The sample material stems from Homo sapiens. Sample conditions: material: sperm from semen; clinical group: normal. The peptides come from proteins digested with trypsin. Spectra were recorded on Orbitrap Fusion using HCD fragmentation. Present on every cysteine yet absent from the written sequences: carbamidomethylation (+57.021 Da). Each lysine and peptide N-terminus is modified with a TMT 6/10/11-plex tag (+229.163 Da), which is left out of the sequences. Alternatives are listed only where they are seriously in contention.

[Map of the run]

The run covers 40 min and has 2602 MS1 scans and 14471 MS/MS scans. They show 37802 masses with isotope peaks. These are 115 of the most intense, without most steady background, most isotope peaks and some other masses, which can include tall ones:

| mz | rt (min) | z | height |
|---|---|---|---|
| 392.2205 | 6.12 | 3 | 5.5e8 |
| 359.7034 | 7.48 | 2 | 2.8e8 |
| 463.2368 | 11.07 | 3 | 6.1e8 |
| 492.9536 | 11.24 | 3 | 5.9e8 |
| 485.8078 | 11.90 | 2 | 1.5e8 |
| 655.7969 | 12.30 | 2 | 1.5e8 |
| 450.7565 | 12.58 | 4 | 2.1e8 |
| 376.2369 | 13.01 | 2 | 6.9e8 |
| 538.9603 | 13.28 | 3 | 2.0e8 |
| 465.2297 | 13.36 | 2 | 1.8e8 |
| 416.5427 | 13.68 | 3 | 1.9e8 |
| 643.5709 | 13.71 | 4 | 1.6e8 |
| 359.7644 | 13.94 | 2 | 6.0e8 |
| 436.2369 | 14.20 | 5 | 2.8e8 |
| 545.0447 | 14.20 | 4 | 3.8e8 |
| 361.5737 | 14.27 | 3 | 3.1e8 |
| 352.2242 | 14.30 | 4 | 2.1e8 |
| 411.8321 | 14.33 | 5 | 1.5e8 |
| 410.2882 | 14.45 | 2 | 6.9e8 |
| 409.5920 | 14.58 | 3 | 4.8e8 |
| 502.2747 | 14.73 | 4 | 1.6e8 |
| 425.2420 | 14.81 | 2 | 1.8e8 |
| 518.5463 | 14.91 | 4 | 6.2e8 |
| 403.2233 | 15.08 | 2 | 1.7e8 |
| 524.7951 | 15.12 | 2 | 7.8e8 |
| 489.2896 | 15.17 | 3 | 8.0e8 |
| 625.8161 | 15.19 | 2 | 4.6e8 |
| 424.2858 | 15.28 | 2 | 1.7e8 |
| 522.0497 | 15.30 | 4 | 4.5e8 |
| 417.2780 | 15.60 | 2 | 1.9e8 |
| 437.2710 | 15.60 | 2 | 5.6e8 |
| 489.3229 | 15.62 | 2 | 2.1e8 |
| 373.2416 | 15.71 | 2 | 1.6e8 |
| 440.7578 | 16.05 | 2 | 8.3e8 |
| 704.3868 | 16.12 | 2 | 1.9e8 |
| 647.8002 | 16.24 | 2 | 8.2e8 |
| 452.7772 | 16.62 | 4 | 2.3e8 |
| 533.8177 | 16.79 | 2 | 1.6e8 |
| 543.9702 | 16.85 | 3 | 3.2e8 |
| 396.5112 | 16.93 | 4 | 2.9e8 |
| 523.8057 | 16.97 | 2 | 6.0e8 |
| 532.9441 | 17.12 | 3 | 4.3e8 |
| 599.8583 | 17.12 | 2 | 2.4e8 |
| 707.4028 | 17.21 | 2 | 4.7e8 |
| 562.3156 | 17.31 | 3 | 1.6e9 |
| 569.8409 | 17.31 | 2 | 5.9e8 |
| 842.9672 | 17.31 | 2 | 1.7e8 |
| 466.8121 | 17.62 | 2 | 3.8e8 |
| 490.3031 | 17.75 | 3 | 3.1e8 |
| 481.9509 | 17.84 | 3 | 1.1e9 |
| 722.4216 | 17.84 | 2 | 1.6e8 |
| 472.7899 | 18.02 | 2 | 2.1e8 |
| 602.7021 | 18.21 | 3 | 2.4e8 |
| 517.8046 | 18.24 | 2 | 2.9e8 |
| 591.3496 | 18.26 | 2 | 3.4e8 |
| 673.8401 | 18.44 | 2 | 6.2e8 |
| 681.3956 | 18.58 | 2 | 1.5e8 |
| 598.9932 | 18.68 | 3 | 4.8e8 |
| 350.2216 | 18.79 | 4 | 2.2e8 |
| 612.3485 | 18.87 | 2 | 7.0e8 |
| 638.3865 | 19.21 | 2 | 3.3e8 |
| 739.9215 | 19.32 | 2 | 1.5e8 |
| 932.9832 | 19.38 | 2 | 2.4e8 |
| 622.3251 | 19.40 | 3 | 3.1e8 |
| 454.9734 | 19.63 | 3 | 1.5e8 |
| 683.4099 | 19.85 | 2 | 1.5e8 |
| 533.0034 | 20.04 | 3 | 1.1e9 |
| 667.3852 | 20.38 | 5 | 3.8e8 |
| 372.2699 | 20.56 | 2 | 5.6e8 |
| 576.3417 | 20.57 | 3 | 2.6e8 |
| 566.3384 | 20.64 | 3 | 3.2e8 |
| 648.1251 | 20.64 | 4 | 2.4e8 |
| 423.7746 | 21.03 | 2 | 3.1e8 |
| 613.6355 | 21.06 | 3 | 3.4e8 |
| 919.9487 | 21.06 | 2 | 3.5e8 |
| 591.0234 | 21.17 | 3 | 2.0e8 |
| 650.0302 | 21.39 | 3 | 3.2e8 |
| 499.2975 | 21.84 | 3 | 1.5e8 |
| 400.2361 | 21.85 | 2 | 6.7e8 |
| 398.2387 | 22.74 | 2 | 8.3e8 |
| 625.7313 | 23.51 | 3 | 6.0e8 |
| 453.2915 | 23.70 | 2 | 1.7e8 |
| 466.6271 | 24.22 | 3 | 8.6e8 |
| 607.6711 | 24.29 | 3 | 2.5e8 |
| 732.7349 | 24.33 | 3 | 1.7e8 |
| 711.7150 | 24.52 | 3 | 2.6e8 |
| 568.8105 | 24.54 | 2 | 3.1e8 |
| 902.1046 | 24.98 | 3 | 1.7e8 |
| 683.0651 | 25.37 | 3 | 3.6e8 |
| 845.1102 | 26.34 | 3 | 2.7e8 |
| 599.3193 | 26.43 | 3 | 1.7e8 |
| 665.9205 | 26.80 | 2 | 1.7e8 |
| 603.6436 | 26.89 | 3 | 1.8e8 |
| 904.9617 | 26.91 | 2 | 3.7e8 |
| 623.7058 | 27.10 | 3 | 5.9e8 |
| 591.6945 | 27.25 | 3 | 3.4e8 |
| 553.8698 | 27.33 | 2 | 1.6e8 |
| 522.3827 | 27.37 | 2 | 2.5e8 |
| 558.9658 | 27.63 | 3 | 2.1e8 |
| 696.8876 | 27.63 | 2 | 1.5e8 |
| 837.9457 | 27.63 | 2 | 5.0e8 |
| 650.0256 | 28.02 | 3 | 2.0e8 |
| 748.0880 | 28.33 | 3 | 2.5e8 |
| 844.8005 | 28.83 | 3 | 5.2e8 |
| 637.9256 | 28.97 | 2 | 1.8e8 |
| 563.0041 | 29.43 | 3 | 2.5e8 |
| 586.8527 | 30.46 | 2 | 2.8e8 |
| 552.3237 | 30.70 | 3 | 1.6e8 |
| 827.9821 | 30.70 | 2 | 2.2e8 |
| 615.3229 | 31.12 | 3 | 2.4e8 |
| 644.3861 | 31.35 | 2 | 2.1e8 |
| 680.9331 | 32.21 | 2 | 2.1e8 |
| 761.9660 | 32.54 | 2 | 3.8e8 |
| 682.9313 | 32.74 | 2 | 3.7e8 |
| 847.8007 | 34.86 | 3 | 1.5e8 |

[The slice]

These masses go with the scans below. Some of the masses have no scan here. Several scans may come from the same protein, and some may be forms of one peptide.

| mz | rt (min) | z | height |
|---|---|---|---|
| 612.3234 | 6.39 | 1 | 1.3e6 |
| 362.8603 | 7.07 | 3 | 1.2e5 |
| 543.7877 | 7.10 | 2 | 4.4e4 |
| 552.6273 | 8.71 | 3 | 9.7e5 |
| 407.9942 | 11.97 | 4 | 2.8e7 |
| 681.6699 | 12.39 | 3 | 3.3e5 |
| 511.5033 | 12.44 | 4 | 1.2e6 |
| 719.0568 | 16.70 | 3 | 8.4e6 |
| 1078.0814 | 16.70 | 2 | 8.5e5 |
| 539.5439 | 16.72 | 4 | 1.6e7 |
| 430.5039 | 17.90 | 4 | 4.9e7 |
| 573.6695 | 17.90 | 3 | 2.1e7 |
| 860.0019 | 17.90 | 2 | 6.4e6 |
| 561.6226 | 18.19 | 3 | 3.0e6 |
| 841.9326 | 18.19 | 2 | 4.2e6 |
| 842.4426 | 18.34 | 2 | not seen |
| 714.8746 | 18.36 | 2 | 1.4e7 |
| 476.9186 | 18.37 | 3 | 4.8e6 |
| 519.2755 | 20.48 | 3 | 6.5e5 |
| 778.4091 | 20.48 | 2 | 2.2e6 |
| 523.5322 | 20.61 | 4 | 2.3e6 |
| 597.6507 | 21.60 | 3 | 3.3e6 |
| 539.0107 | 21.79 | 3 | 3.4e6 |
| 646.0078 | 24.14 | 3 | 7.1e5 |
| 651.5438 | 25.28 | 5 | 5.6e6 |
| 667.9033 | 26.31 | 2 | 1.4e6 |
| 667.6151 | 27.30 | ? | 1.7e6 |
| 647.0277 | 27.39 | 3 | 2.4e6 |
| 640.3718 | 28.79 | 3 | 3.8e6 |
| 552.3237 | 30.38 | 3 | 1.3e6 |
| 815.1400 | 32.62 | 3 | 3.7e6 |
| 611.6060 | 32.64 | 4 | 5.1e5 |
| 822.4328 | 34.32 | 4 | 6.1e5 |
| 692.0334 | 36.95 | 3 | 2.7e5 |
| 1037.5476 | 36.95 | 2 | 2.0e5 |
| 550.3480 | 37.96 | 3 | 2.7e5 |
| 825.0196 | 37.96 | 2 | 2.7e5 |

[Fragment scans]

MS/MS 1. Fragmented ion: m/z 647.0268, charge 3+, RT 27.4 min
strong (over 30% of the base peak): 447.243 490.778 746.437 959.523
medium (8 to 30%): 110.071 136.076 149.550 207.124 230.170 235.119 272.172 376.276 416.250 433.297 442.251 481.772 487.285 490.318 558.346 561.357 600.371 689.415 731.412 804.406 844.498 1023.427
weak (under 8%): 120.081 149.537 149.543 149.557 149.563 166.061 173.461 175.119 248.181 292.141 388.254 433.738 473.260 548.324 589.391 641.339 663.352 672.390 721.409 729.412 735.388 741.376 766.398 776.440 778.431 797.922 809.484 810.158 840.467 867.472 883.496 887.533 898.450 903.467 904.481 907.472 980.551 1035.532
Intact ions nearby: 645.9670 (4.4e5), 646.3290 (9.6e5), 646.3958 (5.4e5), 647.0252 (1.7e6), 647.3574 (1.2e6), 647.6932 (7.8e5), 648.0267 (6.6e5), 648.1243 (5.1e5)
Ions assigned: {"y1 +K": 376.28, "y2 +N": 490.32, "y3 +A": 561.36, "y4 +Q": 689.42, "y5 +G": 746.44, "y6 +H": 883.50, "y6++": 442.25, "y7 +P": 980.55, "y7++": 490.78, "b1 +W": 416.25, "b2 +A": 487.29, "b3 +L": 600.37, "b4 +M": 731.41, "b5 +I": 844.50, "b6 +D": 959.52, "y4-NH3": 672.39, "y5-NH3": 729.41, "y6-NH3++": 433.74, "a1": 388.25, "int(PH-CO)": 207.12, "int(PH)": 235.12, "int(PHG)": 292.14, "Imm-H": 110.07, "whole tag": 230.17}
Potential peptides: {"WALMIDPHGQANK": "confident"}

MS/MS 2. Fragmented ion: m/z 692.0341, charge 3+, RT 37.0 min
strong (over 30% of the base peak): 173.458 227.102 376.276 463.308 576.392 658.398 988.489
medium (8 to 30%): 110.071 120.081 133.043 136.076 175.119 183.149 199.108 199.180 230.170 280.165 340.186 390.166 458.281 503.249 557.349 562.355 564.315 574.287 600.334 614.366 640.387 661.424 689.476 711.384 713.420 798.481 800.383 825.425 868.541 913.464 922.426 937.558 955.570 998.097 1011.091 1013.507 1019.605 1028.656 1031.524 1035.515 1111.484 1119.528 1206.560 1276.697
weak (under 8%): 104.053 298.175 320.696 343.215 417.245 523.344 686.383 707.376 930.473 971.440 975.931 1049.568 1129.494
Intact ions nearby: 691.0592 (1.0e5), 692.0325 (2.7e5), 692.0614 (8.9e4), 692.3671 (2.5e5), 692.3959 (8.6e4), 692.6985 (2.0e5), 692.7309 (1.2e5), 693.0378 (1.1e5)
Ions assigned: {"y1 +R": 175.12, "y3 +IE": 417.25, "y4 +F": 564.32, "y5 +F": 711.38, "y6 +N": 825.43, "y7 +Y": 988.49, "y8 +M": 1119.53, "y9 +S": 1206.56, "b2 +VE": 458.28, "b3 +V": 557.35, "b4 +T": 658.40, "b6 +PL": 868.54, "b7 +S": 955.57, "b4-H2O": 640.39, "b7-H2O": 937.56, "int(VTP-H2O)": 280.17, "int(VTP)": 298.18, "Imm-M": 104.05, "Imm-F": 120.08, "Imm-Y": 136.08, "whole tag": 230.17}
Potential peptides: {"VEVTPLSMYNFFIER": "confident"}

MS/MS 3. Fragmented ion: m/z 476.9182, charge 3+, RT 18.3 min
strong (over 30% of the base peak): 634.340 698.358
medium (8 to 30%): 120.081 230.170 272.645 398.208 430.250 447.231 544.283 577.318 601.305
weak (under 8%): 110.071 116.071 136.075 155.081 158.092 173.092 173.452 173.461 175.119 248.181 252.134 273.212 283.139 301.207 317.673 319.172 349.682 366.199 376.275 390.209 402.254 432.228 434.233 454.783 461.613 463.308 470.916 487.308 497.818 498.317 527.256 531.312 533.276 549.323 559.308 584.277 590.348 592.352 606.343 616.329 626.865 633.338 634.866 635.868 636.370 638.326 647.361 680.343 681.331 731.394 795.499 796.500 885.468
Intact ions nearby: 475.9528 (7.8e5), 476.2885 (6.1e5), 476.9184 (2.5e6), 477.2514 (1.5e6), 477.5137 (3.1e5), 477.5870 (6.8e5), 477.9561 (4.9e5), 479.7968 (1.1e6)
Ions assigned: {"y1 +R": 175.12, "y3 +GS": 319.17, "y4 +A": 390.21, "y5 +G": 447.23, "y6 +P": 544.28, "y6++": 272.65, "y7 +G": 601.31, "y8 +P": 698.36, "y8++": 349.68, "y9++ +P": 398.21, "b1 +A": 301.21, "b2 +E": 430.25, "b3 +F": 577.32, "b4 +G": 634.34, "b5 +P": 731.39, "b7 +PG": 885.47, "y1-NH3": 158.09, "y6-NH3": 527.26, "y7-NH3": 584.28, "y8-H2O": 680.34, "y8-NH3": 681.33, "b3-H2O": 559.31, "b4-H2O": 616.33, "a1": 273.21, "a2": 402.25, "a3": 549.32, "a4": 606.34, "prec-H2O+++": 470.92, "int(GP)": 155.08, "int(GPP)": 252.13, "int(GPGA)": 283.14, "Imm-F": 120.08, "whole tag": 230.17}
Potential peptides: {"AEFGPPGPGAGSR": "confident"}

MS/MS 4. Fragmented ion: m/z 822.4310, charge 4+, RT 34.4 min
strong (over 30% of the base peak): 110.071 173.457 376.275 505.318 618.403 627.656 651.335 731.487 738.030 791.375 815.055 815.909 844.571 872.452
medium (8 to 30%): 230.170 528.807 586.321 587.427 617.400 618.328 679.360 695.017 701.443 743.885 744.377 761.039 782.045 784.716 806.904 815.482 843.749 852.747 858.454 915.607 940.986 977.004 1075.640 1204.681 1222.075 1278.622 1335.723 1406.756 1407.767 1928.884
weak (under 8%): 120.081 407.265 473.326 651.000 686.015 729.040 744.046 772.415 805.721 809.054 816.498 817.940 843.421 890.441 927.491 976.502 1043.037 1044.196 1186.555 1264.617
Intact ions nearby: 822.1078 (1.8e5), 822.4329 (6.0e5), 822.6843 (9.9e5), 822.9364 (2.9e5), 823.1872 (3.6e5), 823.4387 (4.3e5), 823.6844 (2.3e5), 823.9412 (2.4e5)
Ions assigned: {"y1 +K": 376.28, "y2 +E": 505.32, "y3 +L": 618.40, "y4 +L": 731.49, "y5 +L": 844.57, "y6 +A": 915.61, "y7 +C": 1075.64, "y8 +E": 1204.68, "y9 +M": 1335.72, "y10 +A": 1406.76, "y11++ +H": 772.42, "y17+++": 744.38, "b1 +K": 587.43, "b3++ +PE": 407.27, "b5++ +QD": 528.81, "b6++ +D": 586.32, "b7++ +W": 679.36, "b8++ +E": 743.89, "b10++ +SG": 815.91, "b11++ +L": 872.45, "b12++ +H": 940.99, "b12+++": 627.66, "b13++ +A": 976.50, "b13+++": 651.34, "b14+++ +M": 695.02, "b15+++ +E": 738.03, "b16++ +C": 1186.56, "b16+++": 791.38, "b17++ +A": 1222.08, "b17+++": 815.06, "b18++ +L": 1278.62, "b18+++": 852.75, "b19+++ +L": 890.44, "b10-H2O++": 806.90, "Imm-H": 110.07, "whole tag": 230.17, "b13++ isotope": 977.00, "y10 isotope": 1407.77}
Potential peptides: {"KPEQDDWESGLHAMECALLLEK": "confident"}

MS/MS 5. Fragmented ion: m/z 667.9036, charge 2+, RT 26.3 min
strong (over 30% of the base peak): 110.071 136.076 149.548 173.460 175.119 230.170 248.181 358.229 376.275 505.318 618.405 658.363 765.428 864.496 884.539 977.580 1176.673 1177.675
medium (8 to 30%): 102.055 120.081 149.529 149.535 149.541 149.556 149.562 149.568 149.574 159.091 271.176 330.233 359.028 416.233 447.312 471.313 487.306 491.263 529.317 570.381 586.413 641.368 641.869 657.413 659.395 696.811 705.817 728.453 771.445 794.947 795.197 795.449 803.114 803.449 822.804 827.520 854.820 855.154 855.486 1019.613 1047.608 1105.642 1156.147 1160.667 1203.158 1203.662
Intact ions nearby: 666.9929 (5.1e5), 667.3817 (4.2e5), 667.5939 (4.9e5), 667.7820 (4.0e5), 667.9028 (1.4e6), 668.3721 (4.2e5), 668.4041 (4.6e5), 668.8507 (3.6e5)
Ions assigned: {"y1 +R": 175.12, "y7": 765.43, "y8 +V": 864.50, "y9 +L": 977.58, "b1 +Q": 358.23, "b2 +L": 471.31, "b3 +V": 570.38, "b4 +S": 657.41, "b5 +A": 728.45, "b6 +V": 827.52, "b7 +G": 884.54, "b8 +Y": 1047.61, "y2-NH3": 271.18, "y4-NH3": 491.26, "a1": 330.23, "a8": 1019.61, "prec-NH3++": 659.40, "Imm-Y": 136.08, "whole tag": 230.17}
Potential peptides: {"QLVSAVGYLR": "confident"}

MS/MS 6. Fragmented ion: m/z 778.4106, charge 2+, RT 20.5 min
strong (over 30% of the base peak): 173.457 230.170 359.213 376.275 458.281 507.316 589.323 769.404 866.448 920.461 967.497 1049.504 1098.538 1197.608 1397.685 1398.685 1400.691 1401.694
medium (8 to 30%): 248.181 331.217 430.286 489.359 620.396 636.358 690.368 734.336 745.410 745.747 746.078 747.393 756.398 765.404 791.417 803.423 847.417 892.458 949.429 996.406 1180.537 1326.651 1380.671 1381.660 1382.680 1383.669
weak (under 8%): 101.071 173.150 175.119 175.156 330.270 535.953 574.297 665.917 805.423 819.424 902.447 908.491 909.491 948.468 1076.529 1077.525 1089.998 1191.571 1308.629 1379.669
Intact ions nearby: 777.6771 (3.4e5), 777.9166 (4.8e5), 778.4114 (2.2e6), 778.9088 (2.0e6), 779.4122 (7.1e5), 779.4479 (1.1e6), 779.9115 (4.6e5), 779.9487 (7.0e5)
Ions assigned: {"y1 +K": 376.28, "y2 +M": 507.32, "y3 +E": 636.36, "y4 +E": 765.40, "y5 +T": 866.45, "y6 +T": 967.50, "y7 +M": 1098.54, "y8 +V": 1197.61, "b1 +E": 359.21, "b2 +V": 458.28, "b3 +M": 589.32, "b4 +T": 690.37, "b5 +T": 791.42, "b6 +E": 920.46, "b7 +E": 1049.50, "b8 +M": 1180.54, "y4-H2O": 747.39, "b6-H2O": 902.45, "a1": 331.22, "a2": 430.29, "prec-H2O++": 769.40, "whole tag": 230.17}
Potential peptides: {"EVMTTEEMK": "confident"}

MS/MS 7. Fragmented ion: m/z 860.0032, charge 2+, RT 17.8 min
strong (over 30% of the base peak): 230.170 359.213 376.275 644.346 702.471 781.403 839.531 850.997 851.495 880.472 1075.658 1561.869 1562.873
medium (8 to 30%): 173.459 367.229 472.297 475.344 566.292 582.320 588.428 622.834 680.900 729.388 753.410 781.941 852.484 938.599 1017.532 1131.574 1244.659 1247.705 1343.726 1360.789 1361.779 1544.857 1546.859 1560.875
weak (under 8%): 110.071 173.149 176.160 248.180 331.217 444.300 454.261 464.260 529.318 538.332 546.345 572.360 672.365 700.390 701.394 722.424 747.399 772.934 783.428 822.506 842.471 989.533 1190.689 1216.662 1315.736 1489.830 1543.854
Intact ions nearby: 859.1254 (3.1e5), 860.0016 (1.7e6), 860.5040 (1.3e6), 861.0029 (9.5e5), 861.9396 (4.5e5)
Ions assigned: {"y1 +K": 376.28, "y2 +V": 475.34, "y3 +L": 588.43, "y4 +N": 702.47, "y5 +H": 839.53, "y6 +V": 938.60, "y7 +H": 1075.66, "y7++": 538.33, "y8 +D": 1190.69, "y9 +G": 1247.71, "y10 +L": 1360.79, "y10++": 680.90, "b1 +E": 359.21, "b2 +L": 472.30, "b3 +G": 529.32, "b4 +D": 644.35, "b5 +H": 781.40, "b6 +V": 880.47, "b7 +H": 1017.53, "b8 +N": 1131.57, "b8++": 566.29, "b9 +L": 1244.66, "b9++": 622.83, "b10 +V": 1343.73, "b10++": 672.37, "y5-NH3": 822.51, "a1": 331.22, "a2": 444.30, "a5": 753.41, "a7": 989.53, "a9": 1216.66, "a10": 1315.74, "prec-H2O++": 851.00, "prec-NH3++": 851.50, "int(VHNL)": 464.26, "Imm-H": 110.07, "whole tag": 230.17}
Potential peptides: {"ELGDHVHNLVK": "confident"}

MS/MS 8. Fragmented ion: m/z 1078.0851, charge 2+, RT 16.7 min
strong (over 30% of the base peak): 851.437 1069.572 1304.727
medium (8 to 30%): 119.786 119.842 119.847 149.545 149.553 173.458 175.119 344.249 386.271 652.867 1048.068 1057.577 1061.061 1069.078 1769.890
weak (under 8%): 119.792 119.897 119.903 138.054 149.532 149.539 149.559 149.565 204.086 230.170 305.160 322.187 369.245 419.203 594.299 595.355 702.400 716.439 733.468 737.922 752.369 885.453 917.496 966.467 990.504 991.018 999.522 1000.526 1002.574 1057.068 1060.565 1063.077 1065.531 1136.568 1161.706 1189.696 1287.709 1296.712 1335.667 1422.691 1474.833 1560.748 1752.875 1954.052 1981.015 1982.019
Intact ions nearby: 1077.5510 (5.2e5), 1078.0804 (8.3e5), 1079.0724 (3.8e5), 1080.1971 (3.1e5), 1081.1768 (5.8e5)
Ions assigned: {"y1 +R": 175.12, "y2 +F": 322.19, "y5 +ASN": 594.30, "y7 +AS": 752.37, "y8 +V": 851.44, "y9 +D": 966.47, "y10 +V": 1065.53, "y11 +A": 1136.57, "y13 +AQ": 1335.67, "y14 +S": 1422.69, "y17 +PLH": 1769.89, "y17++": 885.45, "b1 +R": 386.27, "b4 +PLH": 733.47, "b9": 1189.70, "b9++": 595.36, "b10 +D": 1304.73, "b10++": 652.87, "b11++ +V": 702.40, "b12 +A": 1474.83, "b12++": 737.92, "b16++": 917.50, "b17++ +F": 991.02, "y2-NH3": 305.16, "y3-NH3": 419.20, "y17-NH3": 1752.88, "b4-NH3": 716.44, "b7-NH3": 1002.57, "b10-NH3": 1287.71, "a9": 1161.71, "prec-H2O++": 1069.08, "prec-NH3++": 1069.57, "whole tag": 230.17}
Potential peptides: {"RPLHSAQAVDVASASNFR": "confident"}

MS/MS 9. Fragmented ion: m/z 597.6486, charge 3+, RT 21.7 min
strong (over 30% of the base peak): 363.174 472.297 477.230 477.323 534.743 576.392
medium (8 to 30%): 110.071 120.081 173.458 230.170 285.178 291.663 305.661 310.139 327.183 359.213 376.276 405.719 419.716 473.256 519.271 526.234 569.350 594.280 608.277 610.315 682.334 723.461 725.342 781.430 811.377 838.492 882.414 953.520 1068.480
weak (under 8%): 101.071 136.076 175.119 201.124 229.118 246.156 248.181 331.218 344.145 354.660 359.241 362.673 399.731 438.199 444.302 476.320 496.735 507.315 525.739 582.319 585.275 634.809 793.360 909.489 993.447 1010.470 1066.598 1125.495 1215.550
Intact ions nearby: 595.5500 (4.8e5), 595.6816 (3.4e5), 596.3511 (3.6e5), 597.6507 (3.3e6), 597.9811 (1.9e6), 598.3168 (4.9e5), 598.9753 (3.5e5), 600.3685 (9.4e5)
Ions assigned: {"y1 +K": 376.28, "y2 +T": 477.32, "y3 +V": 576.39, "y4 +F": 723.46, "y5 +D": 838.49, "y6 +D": 953.52, "y7 +I": 1066.60, "b1 +E": 359.21, "b2 +N": 473.26, "b3 +H": 610.32, "b3++": 305.66, "b4 +D": 725.34, "b4++": 363.17, "b5++ +I": 419.72, "b6++ +D": 477.23, "b7 +D": 1068.48, "b7++": 534.74, "b8 +F": 1215.55, "b8++": 608.28, "b4-NH3++": 354.66, "b7-H2O++": 525.74, "b7-NH3++": 526.23, "a1": 331.22, "a3": 582.32, "int(VT)": 201.12, "int(DI)": 229.12, "int(DID)": 344.15, "Imm-H": 110.07, "Imm-F": 120.08, "whole tag": 230.17}
Potential peptides: {"ENHDIDDFVTK": "confident"}
Looks chimeric with: ELPPDQAEYCIAR [z=3] - y1 175.12, y2 246.16, y3 359.24, b2 472.30, y4 519.27, b3 569.35, y5 682.33, b5 781.43, y6 811.38, y7 882.41, b6 909.49, y8 1010.47, y9 1125.50

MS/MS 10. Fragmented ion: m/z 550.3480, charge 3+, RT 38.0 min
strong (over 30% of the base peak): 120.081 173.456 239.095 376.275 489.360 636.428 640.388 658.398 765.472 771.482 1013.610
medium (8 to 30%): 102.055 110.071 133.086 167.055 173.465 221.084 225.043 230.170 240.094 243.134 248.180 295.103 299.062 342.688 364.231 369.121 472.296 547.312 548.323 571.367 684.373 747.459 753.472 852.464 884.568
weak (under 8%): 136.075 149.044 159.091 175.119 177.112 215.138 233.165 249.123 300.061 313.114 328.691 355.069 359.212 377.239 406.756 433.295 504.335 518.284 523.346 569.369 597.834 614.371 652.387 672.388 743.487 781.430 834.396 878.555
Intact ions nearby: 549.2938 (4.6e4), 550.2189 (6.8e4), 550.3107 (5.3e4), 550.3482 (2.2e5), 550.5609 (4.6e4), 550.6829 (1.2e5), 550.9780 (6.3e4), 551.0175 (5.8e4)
Ions assigned: {"y1 +K": 376.28, "y2 +L": 489.36, "y3 +F": 636.43, "y4 +E": 765.47, "y5 +I": 878.56, "b1 +E": 359.21, "b2 +L": 472.30, "b3 +V": 571.37, "b4 +S": 658.40, "b5 +L": 771.48, "b6 +I": 884.57, "b7 +E": 1013.61, "y4-H2O": 747.46, "b4-H2O": 640.39, "b5-H2O": 753.47, "a5": 743.49, "int(IE-CO)": 215.14, "int(IE)": 243.13, "Imm-E": 102.06, "Imm-F": 120.08, "whole tag": 230.17}
Potential peptides: {"ELVSLIEFLK": "confident"}

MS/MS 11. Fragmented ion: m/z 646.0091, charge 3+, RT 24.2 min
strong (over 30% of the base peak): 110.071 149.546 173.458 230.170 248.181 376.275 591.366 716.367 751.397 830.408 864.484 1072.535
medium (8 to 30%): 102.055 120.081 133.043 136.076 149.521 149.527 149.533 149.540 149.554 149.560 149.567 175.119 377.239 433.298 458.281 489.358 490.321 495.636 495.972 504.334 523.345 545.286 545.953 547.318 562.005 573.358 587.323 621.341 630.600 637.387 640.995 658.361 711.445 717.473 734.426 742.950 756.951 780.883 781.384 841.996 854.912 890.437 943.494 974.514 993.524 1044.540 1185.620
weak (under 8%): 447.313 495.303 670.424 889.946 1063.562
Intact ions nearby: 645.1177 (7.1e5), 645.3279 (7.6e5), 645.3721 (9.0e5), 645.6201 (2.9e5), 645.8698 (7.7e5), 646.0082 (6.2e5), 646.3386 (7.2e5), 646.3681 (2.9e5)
Ions assigned: {"y1 +K": 376.28, "y2 +Q": 504.33, "y3 +S": 591.37, "y4 +C": 751.40, "y5 +I": 864.48, "y6 +E": 993.52, "b2 +DL": 458.28, "b3 +E": 587.32, "b4 +E": 716.37, "b5 +N": 830.41, "b6 +I": 943.49, "b7 +E": 1072.54, "b8 +I": 1185.62, "y3-H2O": 573.36, "a7": 1044.54, "Imm-E": 102.06, "Imm-C(cam)": 133.04, "whole tag": 230.17}
Potential peptides: {"DLEENIEICSQK": "confident"}

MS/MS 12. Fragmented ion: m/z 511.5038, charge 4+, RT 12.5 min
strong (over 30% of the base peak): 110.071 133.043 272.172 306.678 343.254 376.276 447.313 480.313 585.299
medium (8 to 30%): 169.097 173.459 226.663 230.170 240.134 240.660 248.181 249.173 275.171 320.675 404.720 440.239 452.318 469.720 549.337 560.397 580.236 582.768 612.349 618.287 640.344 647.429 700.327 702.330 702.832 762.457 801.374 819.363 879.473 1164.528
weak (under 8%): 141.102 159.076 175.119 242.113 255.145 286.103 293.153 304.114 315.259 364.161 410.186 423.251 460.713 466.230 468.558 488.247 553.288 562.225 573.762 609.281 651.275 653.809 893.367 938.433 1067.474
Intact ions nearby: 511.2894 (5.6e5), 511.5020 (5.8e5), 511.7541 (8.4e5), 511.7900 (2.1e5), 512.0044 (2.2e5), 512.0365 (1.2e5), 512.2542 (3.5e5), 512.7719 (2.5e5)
Ions assigned: {"y1 +R": 175.12, "y2 +P": 272.17, "y4 +SE": 488.25, "y5 +P": 585.30, "y5++": 293.15, "y6 +D": 700.33, "y7 +T": 801.37, "y8 +H": 938.43, "y8++": 469.72, "y9 +E": 1067.47, "y10 +P": 1164.53, "y10++": 582.77, "y11++ +A": 618.29, "y12++ +A": 653.81, "y13++ +P": 702.33, "y13+++": 468.56, "b1 +L": 343.25, "b2 +H": 480.31, "b2++": 240.66, "b3 +C": 640.34, "b3++": 320.68, "b5++ +PA": 404.72, "b6 +A": 879.47, "b6++": 440.24, "b8++ +PE": 553.29, "y2-NH3": 255.15, "y8-H2O++": 460.71, "y10-H2O++": 573.76, "y11-H2O++": 609.28, "a1": 315.26, "a2": 452.32, "a3": 612.35, "int(PA-CO)": 141.10, "int(PA)": 169.10, "int(PAA)": 240.13, "int(PEH)": 364.16, "int(PAAPE)": 466.23, "int(PEHTD)": 580.24, "Imm-H": 110.07, "Imm-C(cam)": 133.04, "whole tag": 230.17, "y13++ isotope": 702.83}
Potential peptides: {"LHCPAAPEHTDPSEPR": "confident"}

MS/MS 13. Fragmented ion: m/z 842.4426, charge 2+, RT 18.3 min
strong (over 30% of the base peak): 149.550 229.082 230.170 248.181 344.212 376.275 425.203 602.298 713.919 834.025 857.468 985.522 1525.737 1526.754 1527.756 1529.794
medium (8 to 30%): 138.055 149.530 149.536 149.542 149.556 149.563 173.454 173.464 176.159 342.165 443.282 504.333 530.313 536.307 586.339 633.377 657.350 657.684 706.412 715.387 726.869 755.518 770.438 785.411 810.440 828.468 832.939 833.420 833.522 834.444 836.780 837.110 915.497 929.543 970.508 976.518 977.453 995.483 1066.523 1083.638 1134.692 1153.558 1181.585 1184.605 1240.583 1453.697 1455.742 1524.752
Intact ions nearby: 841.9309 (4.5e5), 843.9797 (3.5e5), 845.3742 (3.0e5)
Ions assigned: {"y1 +K": 376.28, "y2 +C": 536.31, "y4 +GL": 706.41, "y6 +CE": 995.48, "y7 +A": 1066.52, "y8 +S": 1153.56, "y9 +S": 1240.58, "b1 +N": 344.21, "b2 +V": 443.28, "b3 +S": 530.31, "b7": 977.45, "prec-NH3++": 833.42, "whole tag": 230.17}
Potential peptides: {"NVSSACEGLCK with an M+1 precursor": "probable"}

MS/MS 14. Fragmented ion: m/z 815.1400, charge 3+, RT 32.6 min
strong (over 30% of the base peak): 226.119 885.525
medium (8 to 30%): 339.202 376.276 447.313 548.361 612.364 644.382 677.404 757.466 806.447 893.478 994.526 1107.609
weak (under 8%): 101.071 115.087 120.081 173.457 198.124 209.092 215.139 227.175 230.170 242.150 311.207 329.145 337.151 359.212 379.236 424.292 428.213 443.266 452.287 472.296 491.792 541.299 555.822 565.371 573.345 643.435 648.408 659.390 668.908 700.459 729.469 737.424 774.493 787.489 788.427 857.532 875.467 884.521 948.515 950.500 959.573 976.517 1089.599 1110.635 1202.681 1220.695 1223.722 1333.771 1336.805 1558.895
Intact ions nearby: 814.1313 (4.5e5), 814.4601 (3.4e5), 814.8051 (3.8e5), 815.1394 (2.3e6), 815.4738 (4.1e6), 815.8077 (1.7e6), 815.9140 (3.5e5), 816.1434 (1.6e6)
Ions assigned: {"y1 +K": 376.28, "y2 +A": 447.31, "y3 +T": 548.36, "y4 +E": 677.40, "y4++": 339.20, "y5 +E": 806.45, "y6 +S": 893.48, "y7 +T": 994.53, "y8 +L": 1107.61, "y9 +I": 1220.70, "y10 +L": 1333.77, "y12 +PQ": 1558.90, "b1 +E": 359.21, "b2 +L": 472.30, "b3 +T": 573.35, "b4 +A": 644.38, "b5 +L": 757.47, "b6 +Q": 885.53, "b8 +PQ": 1110.64, "b9 +L": 1223.72, "b10 +I": 1336.81, "y4-H2O": 659.39, "y6-H2O": 875.47, "y7-H2O": 976.52, "y8-H2O": 1089.60, "y9-H2O": 1202.68, "a5": 729.47, "a6": 857.53, "int(QP-CO)": 198.12, "int(LT)": 215.14, "int(QP)": 226.12, "int(LI)": 227.18, "int(LQ)": 242.15, "int(PQLI)": 452.29, "int(PQLIL)": 565.37, "Imm-Q": 101.07, "whole tag": 230.17}
Potential peptides: {"ELTALQPQLILTSEETAK": "confident"}

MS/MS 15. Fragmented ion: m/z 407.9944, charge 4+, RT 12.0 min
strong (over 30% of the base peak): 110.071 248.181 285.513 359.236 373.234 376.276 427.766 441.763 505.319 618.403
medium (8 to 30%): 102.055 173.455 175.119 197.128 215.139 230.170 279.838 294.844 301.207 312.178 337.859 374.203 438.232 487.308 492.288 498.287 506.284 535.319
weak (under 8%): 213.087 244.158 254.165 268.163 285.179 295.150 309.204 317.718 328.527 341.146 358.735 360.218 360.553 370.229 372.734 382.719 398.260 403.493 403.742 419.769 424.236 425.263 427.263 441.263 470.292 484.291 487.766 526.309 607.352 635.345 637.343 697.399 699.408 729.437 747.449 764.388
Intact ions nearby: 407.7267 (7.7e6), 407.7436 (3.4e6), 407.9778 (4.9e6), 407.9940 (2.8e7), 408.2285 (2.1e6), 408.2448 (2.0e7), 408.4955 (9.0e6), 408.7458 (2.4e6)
Ions assigned: {"y1 +K": 376.28, "y2 +E": 505.32, "y3 +L": 618.40, "y4++ +V": 359.24, "b6++": 506.28, "b6+++": 337.86, "y2-H2O": 487.31, "y2-H2O++": 244.16, "prec-H2O++++": 403.49, "prec-NH3++++": 403.74, "Imm-E": 102.06, "Imm-H": 110.07, "whole tag": 230.17}
Potential peptides: {"EHM[Oxidation]RLVLEK": "possible"}

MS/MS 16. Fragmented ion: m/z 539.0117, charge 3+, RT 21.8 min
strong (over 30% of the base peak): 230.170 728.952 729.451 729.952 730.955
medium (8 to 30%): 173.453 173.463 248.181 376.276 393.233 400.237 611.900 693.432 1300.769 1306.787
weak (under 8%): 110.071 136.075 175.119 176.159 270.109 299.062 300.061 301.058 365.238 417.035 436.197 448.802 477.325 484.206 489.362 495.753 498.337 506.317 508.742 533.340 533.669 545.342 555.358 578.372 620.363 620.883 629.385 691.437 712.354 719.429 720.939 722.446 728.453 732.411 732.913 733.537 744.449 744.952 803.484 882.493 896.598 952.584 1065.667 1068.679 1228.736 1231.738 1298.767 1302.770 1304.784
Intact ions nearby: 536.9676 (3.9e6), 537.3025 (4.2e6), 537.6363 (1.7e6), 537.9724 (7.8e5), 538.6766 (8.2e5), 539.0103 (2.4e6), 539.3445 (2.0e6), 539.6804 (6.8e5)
Ions assigned: {"y1 +K": 376.28, "y2 +K": 733.54, "y3 +Y": 896.60, "y3++": 448.80, "y4++ +V": 498.34, "y5++ +N": 555.36, "y6++ +L": 611.90, "b1 +Y": 393.23, "b2 +L": 506.32, "b3 +N": 620.36, "b4 +V": 719.43, "b5 +Y": 882.49, "a1": 365.24, "a4": 691.44, "prec-NH3+++": 533.34, "Imm-Y": 136.08, "whole tag": 230.17, "prec-NH3+++ isotope": 533.67}
Potential peptides: {"YLNVYKK": "probable"}

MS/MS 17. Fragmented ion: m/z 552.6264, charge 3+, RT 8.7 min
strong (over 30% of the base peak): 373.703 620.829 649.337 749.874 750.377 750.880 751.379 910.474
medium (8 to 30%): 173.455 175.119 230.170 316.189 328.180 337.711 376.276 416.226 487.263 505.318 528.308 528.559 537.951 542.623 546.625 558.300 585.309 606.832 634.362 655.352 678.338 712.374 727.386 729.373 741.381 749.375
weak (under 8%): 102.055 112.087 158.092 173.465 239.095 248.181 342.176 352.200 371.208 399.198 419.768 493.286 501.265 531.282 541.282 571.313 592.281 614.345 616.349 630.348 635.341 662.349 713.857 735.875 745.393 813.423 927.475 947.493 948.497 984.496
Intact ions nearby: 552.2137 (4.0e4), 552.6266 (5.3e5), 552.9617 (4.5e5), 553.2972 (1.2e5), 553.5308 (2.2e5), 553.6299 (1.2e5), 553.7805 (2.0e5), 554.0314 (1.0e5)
Ions assigned: {"y1 +R": 175.12, "y4 +GPS": 416.23, "y5 +A": 487.26, "y6 +A": 558.30, "y7 +P": 655.35, "y7++": 328.18, "y8 +G": 712.37, "y9 +T": 813.42, "y10 +P": 910.47, "y14++": 678.34, "b4++": 316.19, "b5++ +D": 373.70, "b8++ +PTG": 501.27, "b10++ +PA": 585.31, "b11++ +A": 620.83, "b12++ +G": 649.34, "b14++ +PS": 741.38, "y1-NH3": 158.09, "y3-NH3": 342.18, "y4-NH3": 399.20, "b4-NH3": 614.35, "b5-NH3": 729.37, "b7-NH3": 927.48, "b8-NH3": 984.50, "prec-H2O+++": 546.63, "Imm-R-NH3": 112.09, "whole tag": 230.17}
Potential peptides: {"ASSRDPTGPAAGPSR": "confident"}

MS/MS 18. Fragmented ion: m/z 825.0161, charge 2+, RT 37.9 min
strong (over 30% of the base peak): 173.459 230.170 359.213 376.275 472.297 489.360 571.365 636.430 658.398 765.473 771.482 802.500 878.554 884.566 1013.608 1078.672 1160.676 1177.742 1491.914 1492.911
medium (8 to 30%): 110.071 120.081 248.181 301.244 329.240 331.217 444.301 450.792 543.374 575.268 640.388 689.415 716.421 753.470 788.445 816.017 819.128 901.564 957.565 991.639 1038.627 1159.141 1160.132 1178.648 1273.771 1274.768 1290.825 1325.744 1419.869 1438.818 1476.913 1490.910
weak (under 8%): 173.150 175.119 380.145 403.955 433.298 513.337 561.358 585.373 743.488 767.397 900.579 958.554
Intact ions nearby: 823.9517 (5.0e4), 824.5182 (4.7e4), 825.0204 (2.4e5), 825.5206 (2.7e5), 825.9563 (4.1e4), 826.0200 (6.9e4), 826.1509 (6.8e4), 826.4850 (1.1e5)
The same neutral mass as scan 10, in a different charge state and at about the same time. The peaks in common include that scan's b5, b6, b7, y1, y2, y3, y4 and y5.
Ions assigned: {"y1 +K": 376.28, "y2 +L": 489.36, "y3 +F": 636.43, "y4 +E": 765.47, "y5 +I": 878.55, "y6 +L": 991.64, "y7 +S": 1078.67, "y8 +V": 1177.74, "y9 +L": 1290.83, "b1 +E": 359.21, "b2 +L": 472.30, "b3 +V": 571.37, "b4 +S": 658.40, "b5 +L": 771.48, "b6 +I": 884.57, "b7 +E": 1013.61, "b8 +F": 1160.68, "b9 +L": 1273.77, "b4-H2O": 640.39, "b5-H2O": 753.47, "a1": 331.22, "a2": 444.30, "a3": 543.37, "a5": 743.49, "prec-H2O++": 816.02, "Imm-F": 120.08, "whole tag": 230.17, "b9 isotope": 1274.77}
Potential peptides: {"ELVSLIEFLK": "confident"}

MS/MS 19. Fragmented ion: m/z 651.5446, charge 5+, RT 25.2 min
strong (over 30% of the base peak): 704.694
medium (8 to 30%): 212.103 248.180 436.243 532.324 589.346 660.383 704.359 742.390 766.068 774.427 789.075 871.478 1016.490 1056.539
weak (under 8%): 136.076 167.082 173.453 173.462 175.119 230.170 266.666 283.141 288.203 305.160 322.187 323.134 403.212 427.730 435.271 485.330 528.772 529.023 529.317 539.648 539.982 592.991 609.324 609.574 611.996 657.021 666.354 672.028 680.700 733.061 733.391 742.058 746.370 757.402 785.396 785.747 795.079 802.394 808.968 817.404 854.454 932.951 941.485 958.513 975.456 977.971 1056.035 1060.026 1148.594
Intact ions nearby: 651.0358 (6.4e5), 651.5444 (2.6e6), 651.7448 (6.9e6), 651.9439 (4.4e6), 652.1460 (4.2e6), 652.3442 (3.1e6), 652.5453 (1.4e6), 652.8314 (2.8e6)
Ions assigned: no assignments
Potential peptides: unassigned

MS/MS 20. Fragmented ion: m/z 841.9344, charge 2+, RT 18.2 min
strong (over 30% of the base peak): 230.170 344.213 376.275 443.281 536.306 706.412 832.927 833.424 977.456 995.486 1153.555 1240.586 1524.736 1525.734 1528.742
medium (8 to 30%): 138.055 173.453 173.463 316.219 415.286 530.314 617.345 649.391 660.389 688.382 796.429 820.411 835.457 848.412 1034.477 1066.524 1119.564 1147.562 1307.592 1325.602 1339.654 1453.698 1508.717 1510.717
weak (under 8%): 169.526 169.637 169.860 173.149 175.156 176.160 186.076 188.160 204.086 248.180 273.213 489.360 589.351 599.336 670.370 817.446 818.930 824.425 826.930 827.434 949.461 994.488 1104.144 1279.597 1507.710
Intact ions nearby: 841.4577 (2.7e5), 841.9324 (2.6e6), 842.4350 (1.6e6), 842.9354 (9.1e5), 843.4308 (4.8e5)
Ions assigned: {"y1 +K": 376.28, "y2 +C": 536.31, "y3 +L": 649.39, "y4 +G": 706.41, "y5 +E": 835.46, "y6 +C": 995.49, "y7 +A": 1066.52, "y8 +S": 1153.56, "y9 +S": 1240.59, "y10 +V": 1339.65, "b1 +N": 344.21, "b2 +V": 443.28, "b3 +S": 530.31, "b4 +S": 617.35, "b5 +A": 688.38, "b6 +C": 848.41, "b7 +E": 977.46, "b8 +G": 1034.48, "b9 +L": 1147.56, "b10 +C": 1307.59, "y5-H2O": 817.45, "b4-H2O": 599.34, "b5-H2O": 670.37, "a1": 316.22, "a2": 415.29, "a4": 589.35, "a5": 660.39, "a7": 949.46, "a9": 1119.56, "a10": 1279.60, "prec-H2O++": 832.93, "prec-NH3++": 833.42, "whole tag": 230.17}
Potential peptides: {"NVSSACEGLCK": "confident"}

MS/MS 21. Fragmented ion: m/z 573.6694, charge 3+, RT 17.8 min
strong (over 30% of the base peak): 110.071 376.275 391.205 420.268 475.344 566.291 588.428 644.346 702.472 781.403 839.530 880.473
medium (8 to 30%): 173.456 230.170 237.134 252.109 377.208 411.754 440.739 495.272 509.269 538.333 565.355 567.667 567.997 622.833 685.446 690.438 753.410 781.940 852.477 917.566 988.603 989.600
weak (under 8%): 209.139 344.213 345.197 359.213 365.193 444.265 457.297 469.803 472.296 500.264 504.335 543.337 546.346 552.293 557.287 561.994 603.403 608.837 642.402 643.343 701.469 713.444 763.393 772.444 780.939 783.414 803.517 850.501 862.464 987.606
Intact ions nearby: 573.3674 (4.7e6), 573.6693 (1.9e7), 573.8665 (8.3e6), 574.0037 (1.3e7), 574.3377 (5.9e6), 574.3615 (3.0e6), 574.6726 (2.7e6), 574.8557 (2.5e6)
The same neutral mass as scan 7, in a different charge state and at about the same time. Recurring here: scan 7's b8++, b9++, y1, y2, y3, y4, y5 and y7++.
Ions assigned: {"y1 +K": 376.28, "y2 +V": 475.34, "y3 +L": 588.43, "y4 +N": 702.47, "y5 +H": 839.53, "y5++": 420.27, "y6++ +V": 469.80, "y7++ +H": 538.33, "b1 +E": 359.21, "b2 +L": 472.30, "b4 +GD": 644.35, "b5 +H": 781.40, "b5++": 391.21, "b6 +V": 880.47, "b6++": 440.74, "b7++ +H": 509.27, "b8++ +N": 566.29, "b9++ +L": 622.83, "y4-NH3": 685.45, "y5-NH3++": 411.75, "b5-H2O": 763.39, "b6-H2O": 862.46, "b7-H2O++": 500.26, "b8-H2O++": 557.29, "a5": 753.41, "a6": 852.48, "prec-H2O+++": 567.67, "prec-NH3+++": 568.00, "int(HV-CO)": 209.14, "int(HV)": 237.13, "int(HN)": 252.11, "int(HNL)": 365.19, "Imm-H": 110.07, "whole tag": 230.17}
Potential peptides: {"ELGDHVHNLVK": "confident"}

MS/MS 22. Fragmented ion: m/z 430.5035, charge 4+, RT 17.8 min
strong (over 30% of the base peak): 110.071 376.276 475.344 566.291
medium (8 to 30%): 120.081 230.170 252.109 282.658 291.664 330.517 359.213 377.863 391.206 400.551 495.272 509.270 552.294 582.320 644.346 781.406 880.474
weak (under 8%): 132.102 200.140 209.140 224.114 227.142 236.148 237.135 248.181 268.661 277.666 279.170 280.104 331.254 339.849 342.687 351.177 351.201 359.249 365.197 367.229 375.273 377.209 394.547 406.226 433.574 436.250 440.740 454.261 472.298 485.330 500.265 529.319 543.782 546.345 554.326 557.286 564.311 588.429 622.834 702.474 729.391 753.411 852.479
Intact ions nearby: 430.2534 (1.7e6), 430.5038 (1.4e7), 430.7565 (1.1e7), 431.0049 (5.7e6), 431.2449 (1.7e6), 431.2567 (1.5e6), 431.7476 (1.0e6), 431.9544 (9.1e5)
The same neutral mass as scan 21, at another charge and at about the same time. Recurring here: scan 21's b6++, b7++, b8++, b9++, y1, y2, y3 and y4.
Ions assigned: {"y1 +K": 376.28, "y2 +V": 475.34, "y3 +L": 588.43, "y4 +N": 702.47, "b1 +E": 359.21, "b2 +L": 472.30, "b3 +G": 529.32, "b4 +D": 644.35, "b5 +H": 781.41, "b5++": 391.21, "b6 +V": 880.47, "b6++": 440.74, "b7++ +H": 509.27, "b7+++": 339.85, "b8++ +N": 566.29, "b8+++": 377.86, "b9++ +L": 622.83, "y1-NH3": 359.25, "b7-H2O++": 500.27, "b8-H2O++": 557.29, "a5": 753.41, "a6": 852.48, "int(HV-CO)": 209.14, "int(HN-CO)": 224.11, "int(HV)": 237.14, "int(HN)": 252.11, "int(VHN)": 351.18, "Imm-H": 110.07, "whole tag": 230.17}
Potential peptides: {"ELGDHVHNLVK": "confident"}

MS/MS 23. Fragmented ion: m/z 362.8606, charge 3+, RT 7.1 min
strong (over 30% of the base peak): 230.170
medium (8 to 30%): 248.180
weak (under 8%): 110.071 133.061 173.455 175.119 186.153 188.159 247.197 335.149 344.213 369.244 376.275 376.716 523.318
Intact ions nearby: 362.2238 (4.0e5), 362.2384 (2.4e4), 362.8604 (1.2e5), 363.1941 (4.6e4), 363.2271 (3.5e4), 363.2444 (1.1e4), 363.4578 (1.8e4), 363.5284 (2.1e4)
Ions assigned: {"y1 +R": 175.12, "y2 +C": 335.15, "b5++": 376.72, "b3-NH3": 523.32, "whole tag": 230.17}
Potential peptides: {"RPGPDCR": "probable"}

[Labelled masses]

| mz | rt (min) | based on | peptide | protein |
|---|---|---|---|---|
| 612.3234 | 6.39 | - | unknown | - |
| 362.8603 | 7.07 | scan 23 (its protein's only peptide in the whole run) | RPGPDCR | DCAF10 (rests on one peptide) |
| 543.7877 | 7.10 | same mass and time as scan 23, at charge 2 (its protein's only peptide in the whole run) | RPGPDCR | DCAF10 (rests on one peptide) |
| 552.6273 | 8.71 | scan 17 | ASSRDPTGPAAGPSR | FTMT |
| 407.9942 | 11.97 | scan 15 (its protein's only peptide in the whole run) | EHM[Oxidation]RLVLEK (only a guess) | TRAF5, if the peptide is right (rests on one peptide) |
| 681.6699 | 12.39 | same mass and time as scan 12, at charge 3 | LHCPAAPEHTDPSEPR | PASK |
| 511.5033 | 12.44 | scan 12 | LHCPAAPEHTDPSEPR | PASK |
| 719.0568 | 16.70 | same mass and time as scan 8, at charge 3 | RPLHSAQAVDVASASNFR | RNPEP |
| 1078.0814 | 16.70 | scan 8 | RPLHSAQAVDVASASNFR | RNPEP |
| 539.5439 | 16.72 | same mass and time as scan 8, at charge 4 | RPLHSAQAVDVASASNFR | RNPEP |
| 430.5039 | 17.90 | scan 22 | ELGDHVHNLVK | FTMT |
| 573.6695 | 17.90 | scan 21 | ELGDHVHNLVK | FTMT |
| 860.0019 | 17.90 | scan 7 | ELGDHVHNLVK | FTMT |
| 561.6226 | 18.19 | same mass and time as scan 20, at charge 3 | NVSSACEGLCK | DNAH3 |
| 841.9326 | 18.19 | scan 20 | NVSSACEGLCK | DNAH3 |
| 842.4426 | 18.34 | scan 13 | NVSSACEGLCK with an M+1 precursor | DNAH3 |
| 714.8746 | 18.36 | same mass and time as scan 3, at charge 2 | AEFGPPGPGAGSR | RNPEP |
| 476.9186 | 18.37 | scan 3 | AEFGPPGPGAGSR | RNPEP |
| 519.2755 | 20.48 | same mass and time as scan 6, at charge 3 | EVMTTEEMK | DNAH3 |
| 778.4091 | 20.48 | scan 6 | EVMTTEEMK | DNAH3 |
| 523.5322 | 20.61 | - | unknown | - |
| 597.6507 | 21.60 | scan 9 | ENHDIDDFVTK | DNAH3 |
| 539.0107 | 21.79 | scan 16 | YLNVYKK | DNAH3 |
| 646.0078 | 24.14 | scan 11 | DLEENIEICSQK | DNAH3 |
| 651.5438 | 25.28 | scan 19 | unknown | - |
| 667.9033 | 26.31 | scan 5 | QLVSAVGYLR | PASK |
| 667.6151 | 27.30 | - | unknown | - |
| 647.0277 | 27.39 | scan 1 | WALMIDPHGQANK | DNAH3 |
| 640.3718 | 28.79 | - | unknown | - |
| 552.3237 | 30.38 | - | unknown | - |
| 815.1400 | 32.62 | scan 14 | ELTALQPQLILTSEETAK | DNAH3 |
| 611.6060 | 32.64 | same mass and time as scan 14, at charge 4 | ELTALQPQLILTSEETAK | DNAH3 |
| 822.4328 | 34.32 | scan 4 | KPEQDDWESGLHAMECALLLEK | FTMT |
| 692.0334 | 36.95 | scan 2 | VEVTPLSMYNFFIER | DNAH3 |
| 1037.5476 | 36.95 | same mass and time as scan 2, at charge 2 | VEVTPLSMYNFFIER | DNAH3 |
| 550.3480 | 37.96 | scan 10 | ELVSLIEFLK | DNAH3 |
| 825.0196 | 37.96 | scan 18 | ELVSLIEFLK | DNAH3 |

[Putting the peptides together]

- Scans 1, 2, 6, 9, 10, 11, 13, 14, 16, 18 and 20: 9 peptides of Dynein axonemal heavy chain 3 (DNAH3, Q8TD57). These scans cover residues 606-612, 631-641, 721-730, 811-819, 2541-2555, 2699-2716, 2876-2886, 2952-2963 and 3078-3090 of its 4116 residues.
- Scans 3 and 8: 2 peptides of Aminopeptidase B (RNPEP, Q9H4A4). These scans cover residues 15-32 and 45-57 of its 650 residues.
- Scans 4, 7, 17, 21 and 22: 3 peptides of Ferritin, mitochondrial (FTMT, Q8N4E7). These scans cover residues 53-67, 147-168 and 207-217 of its 242 residues.
- Scans 5 and 12: 2 peptides of PAS domain-containing serine/threonine-protein kinase (PASK, Q96RG2). These scans cover residues 87-102 and 1111-1120 of its 1323 residues.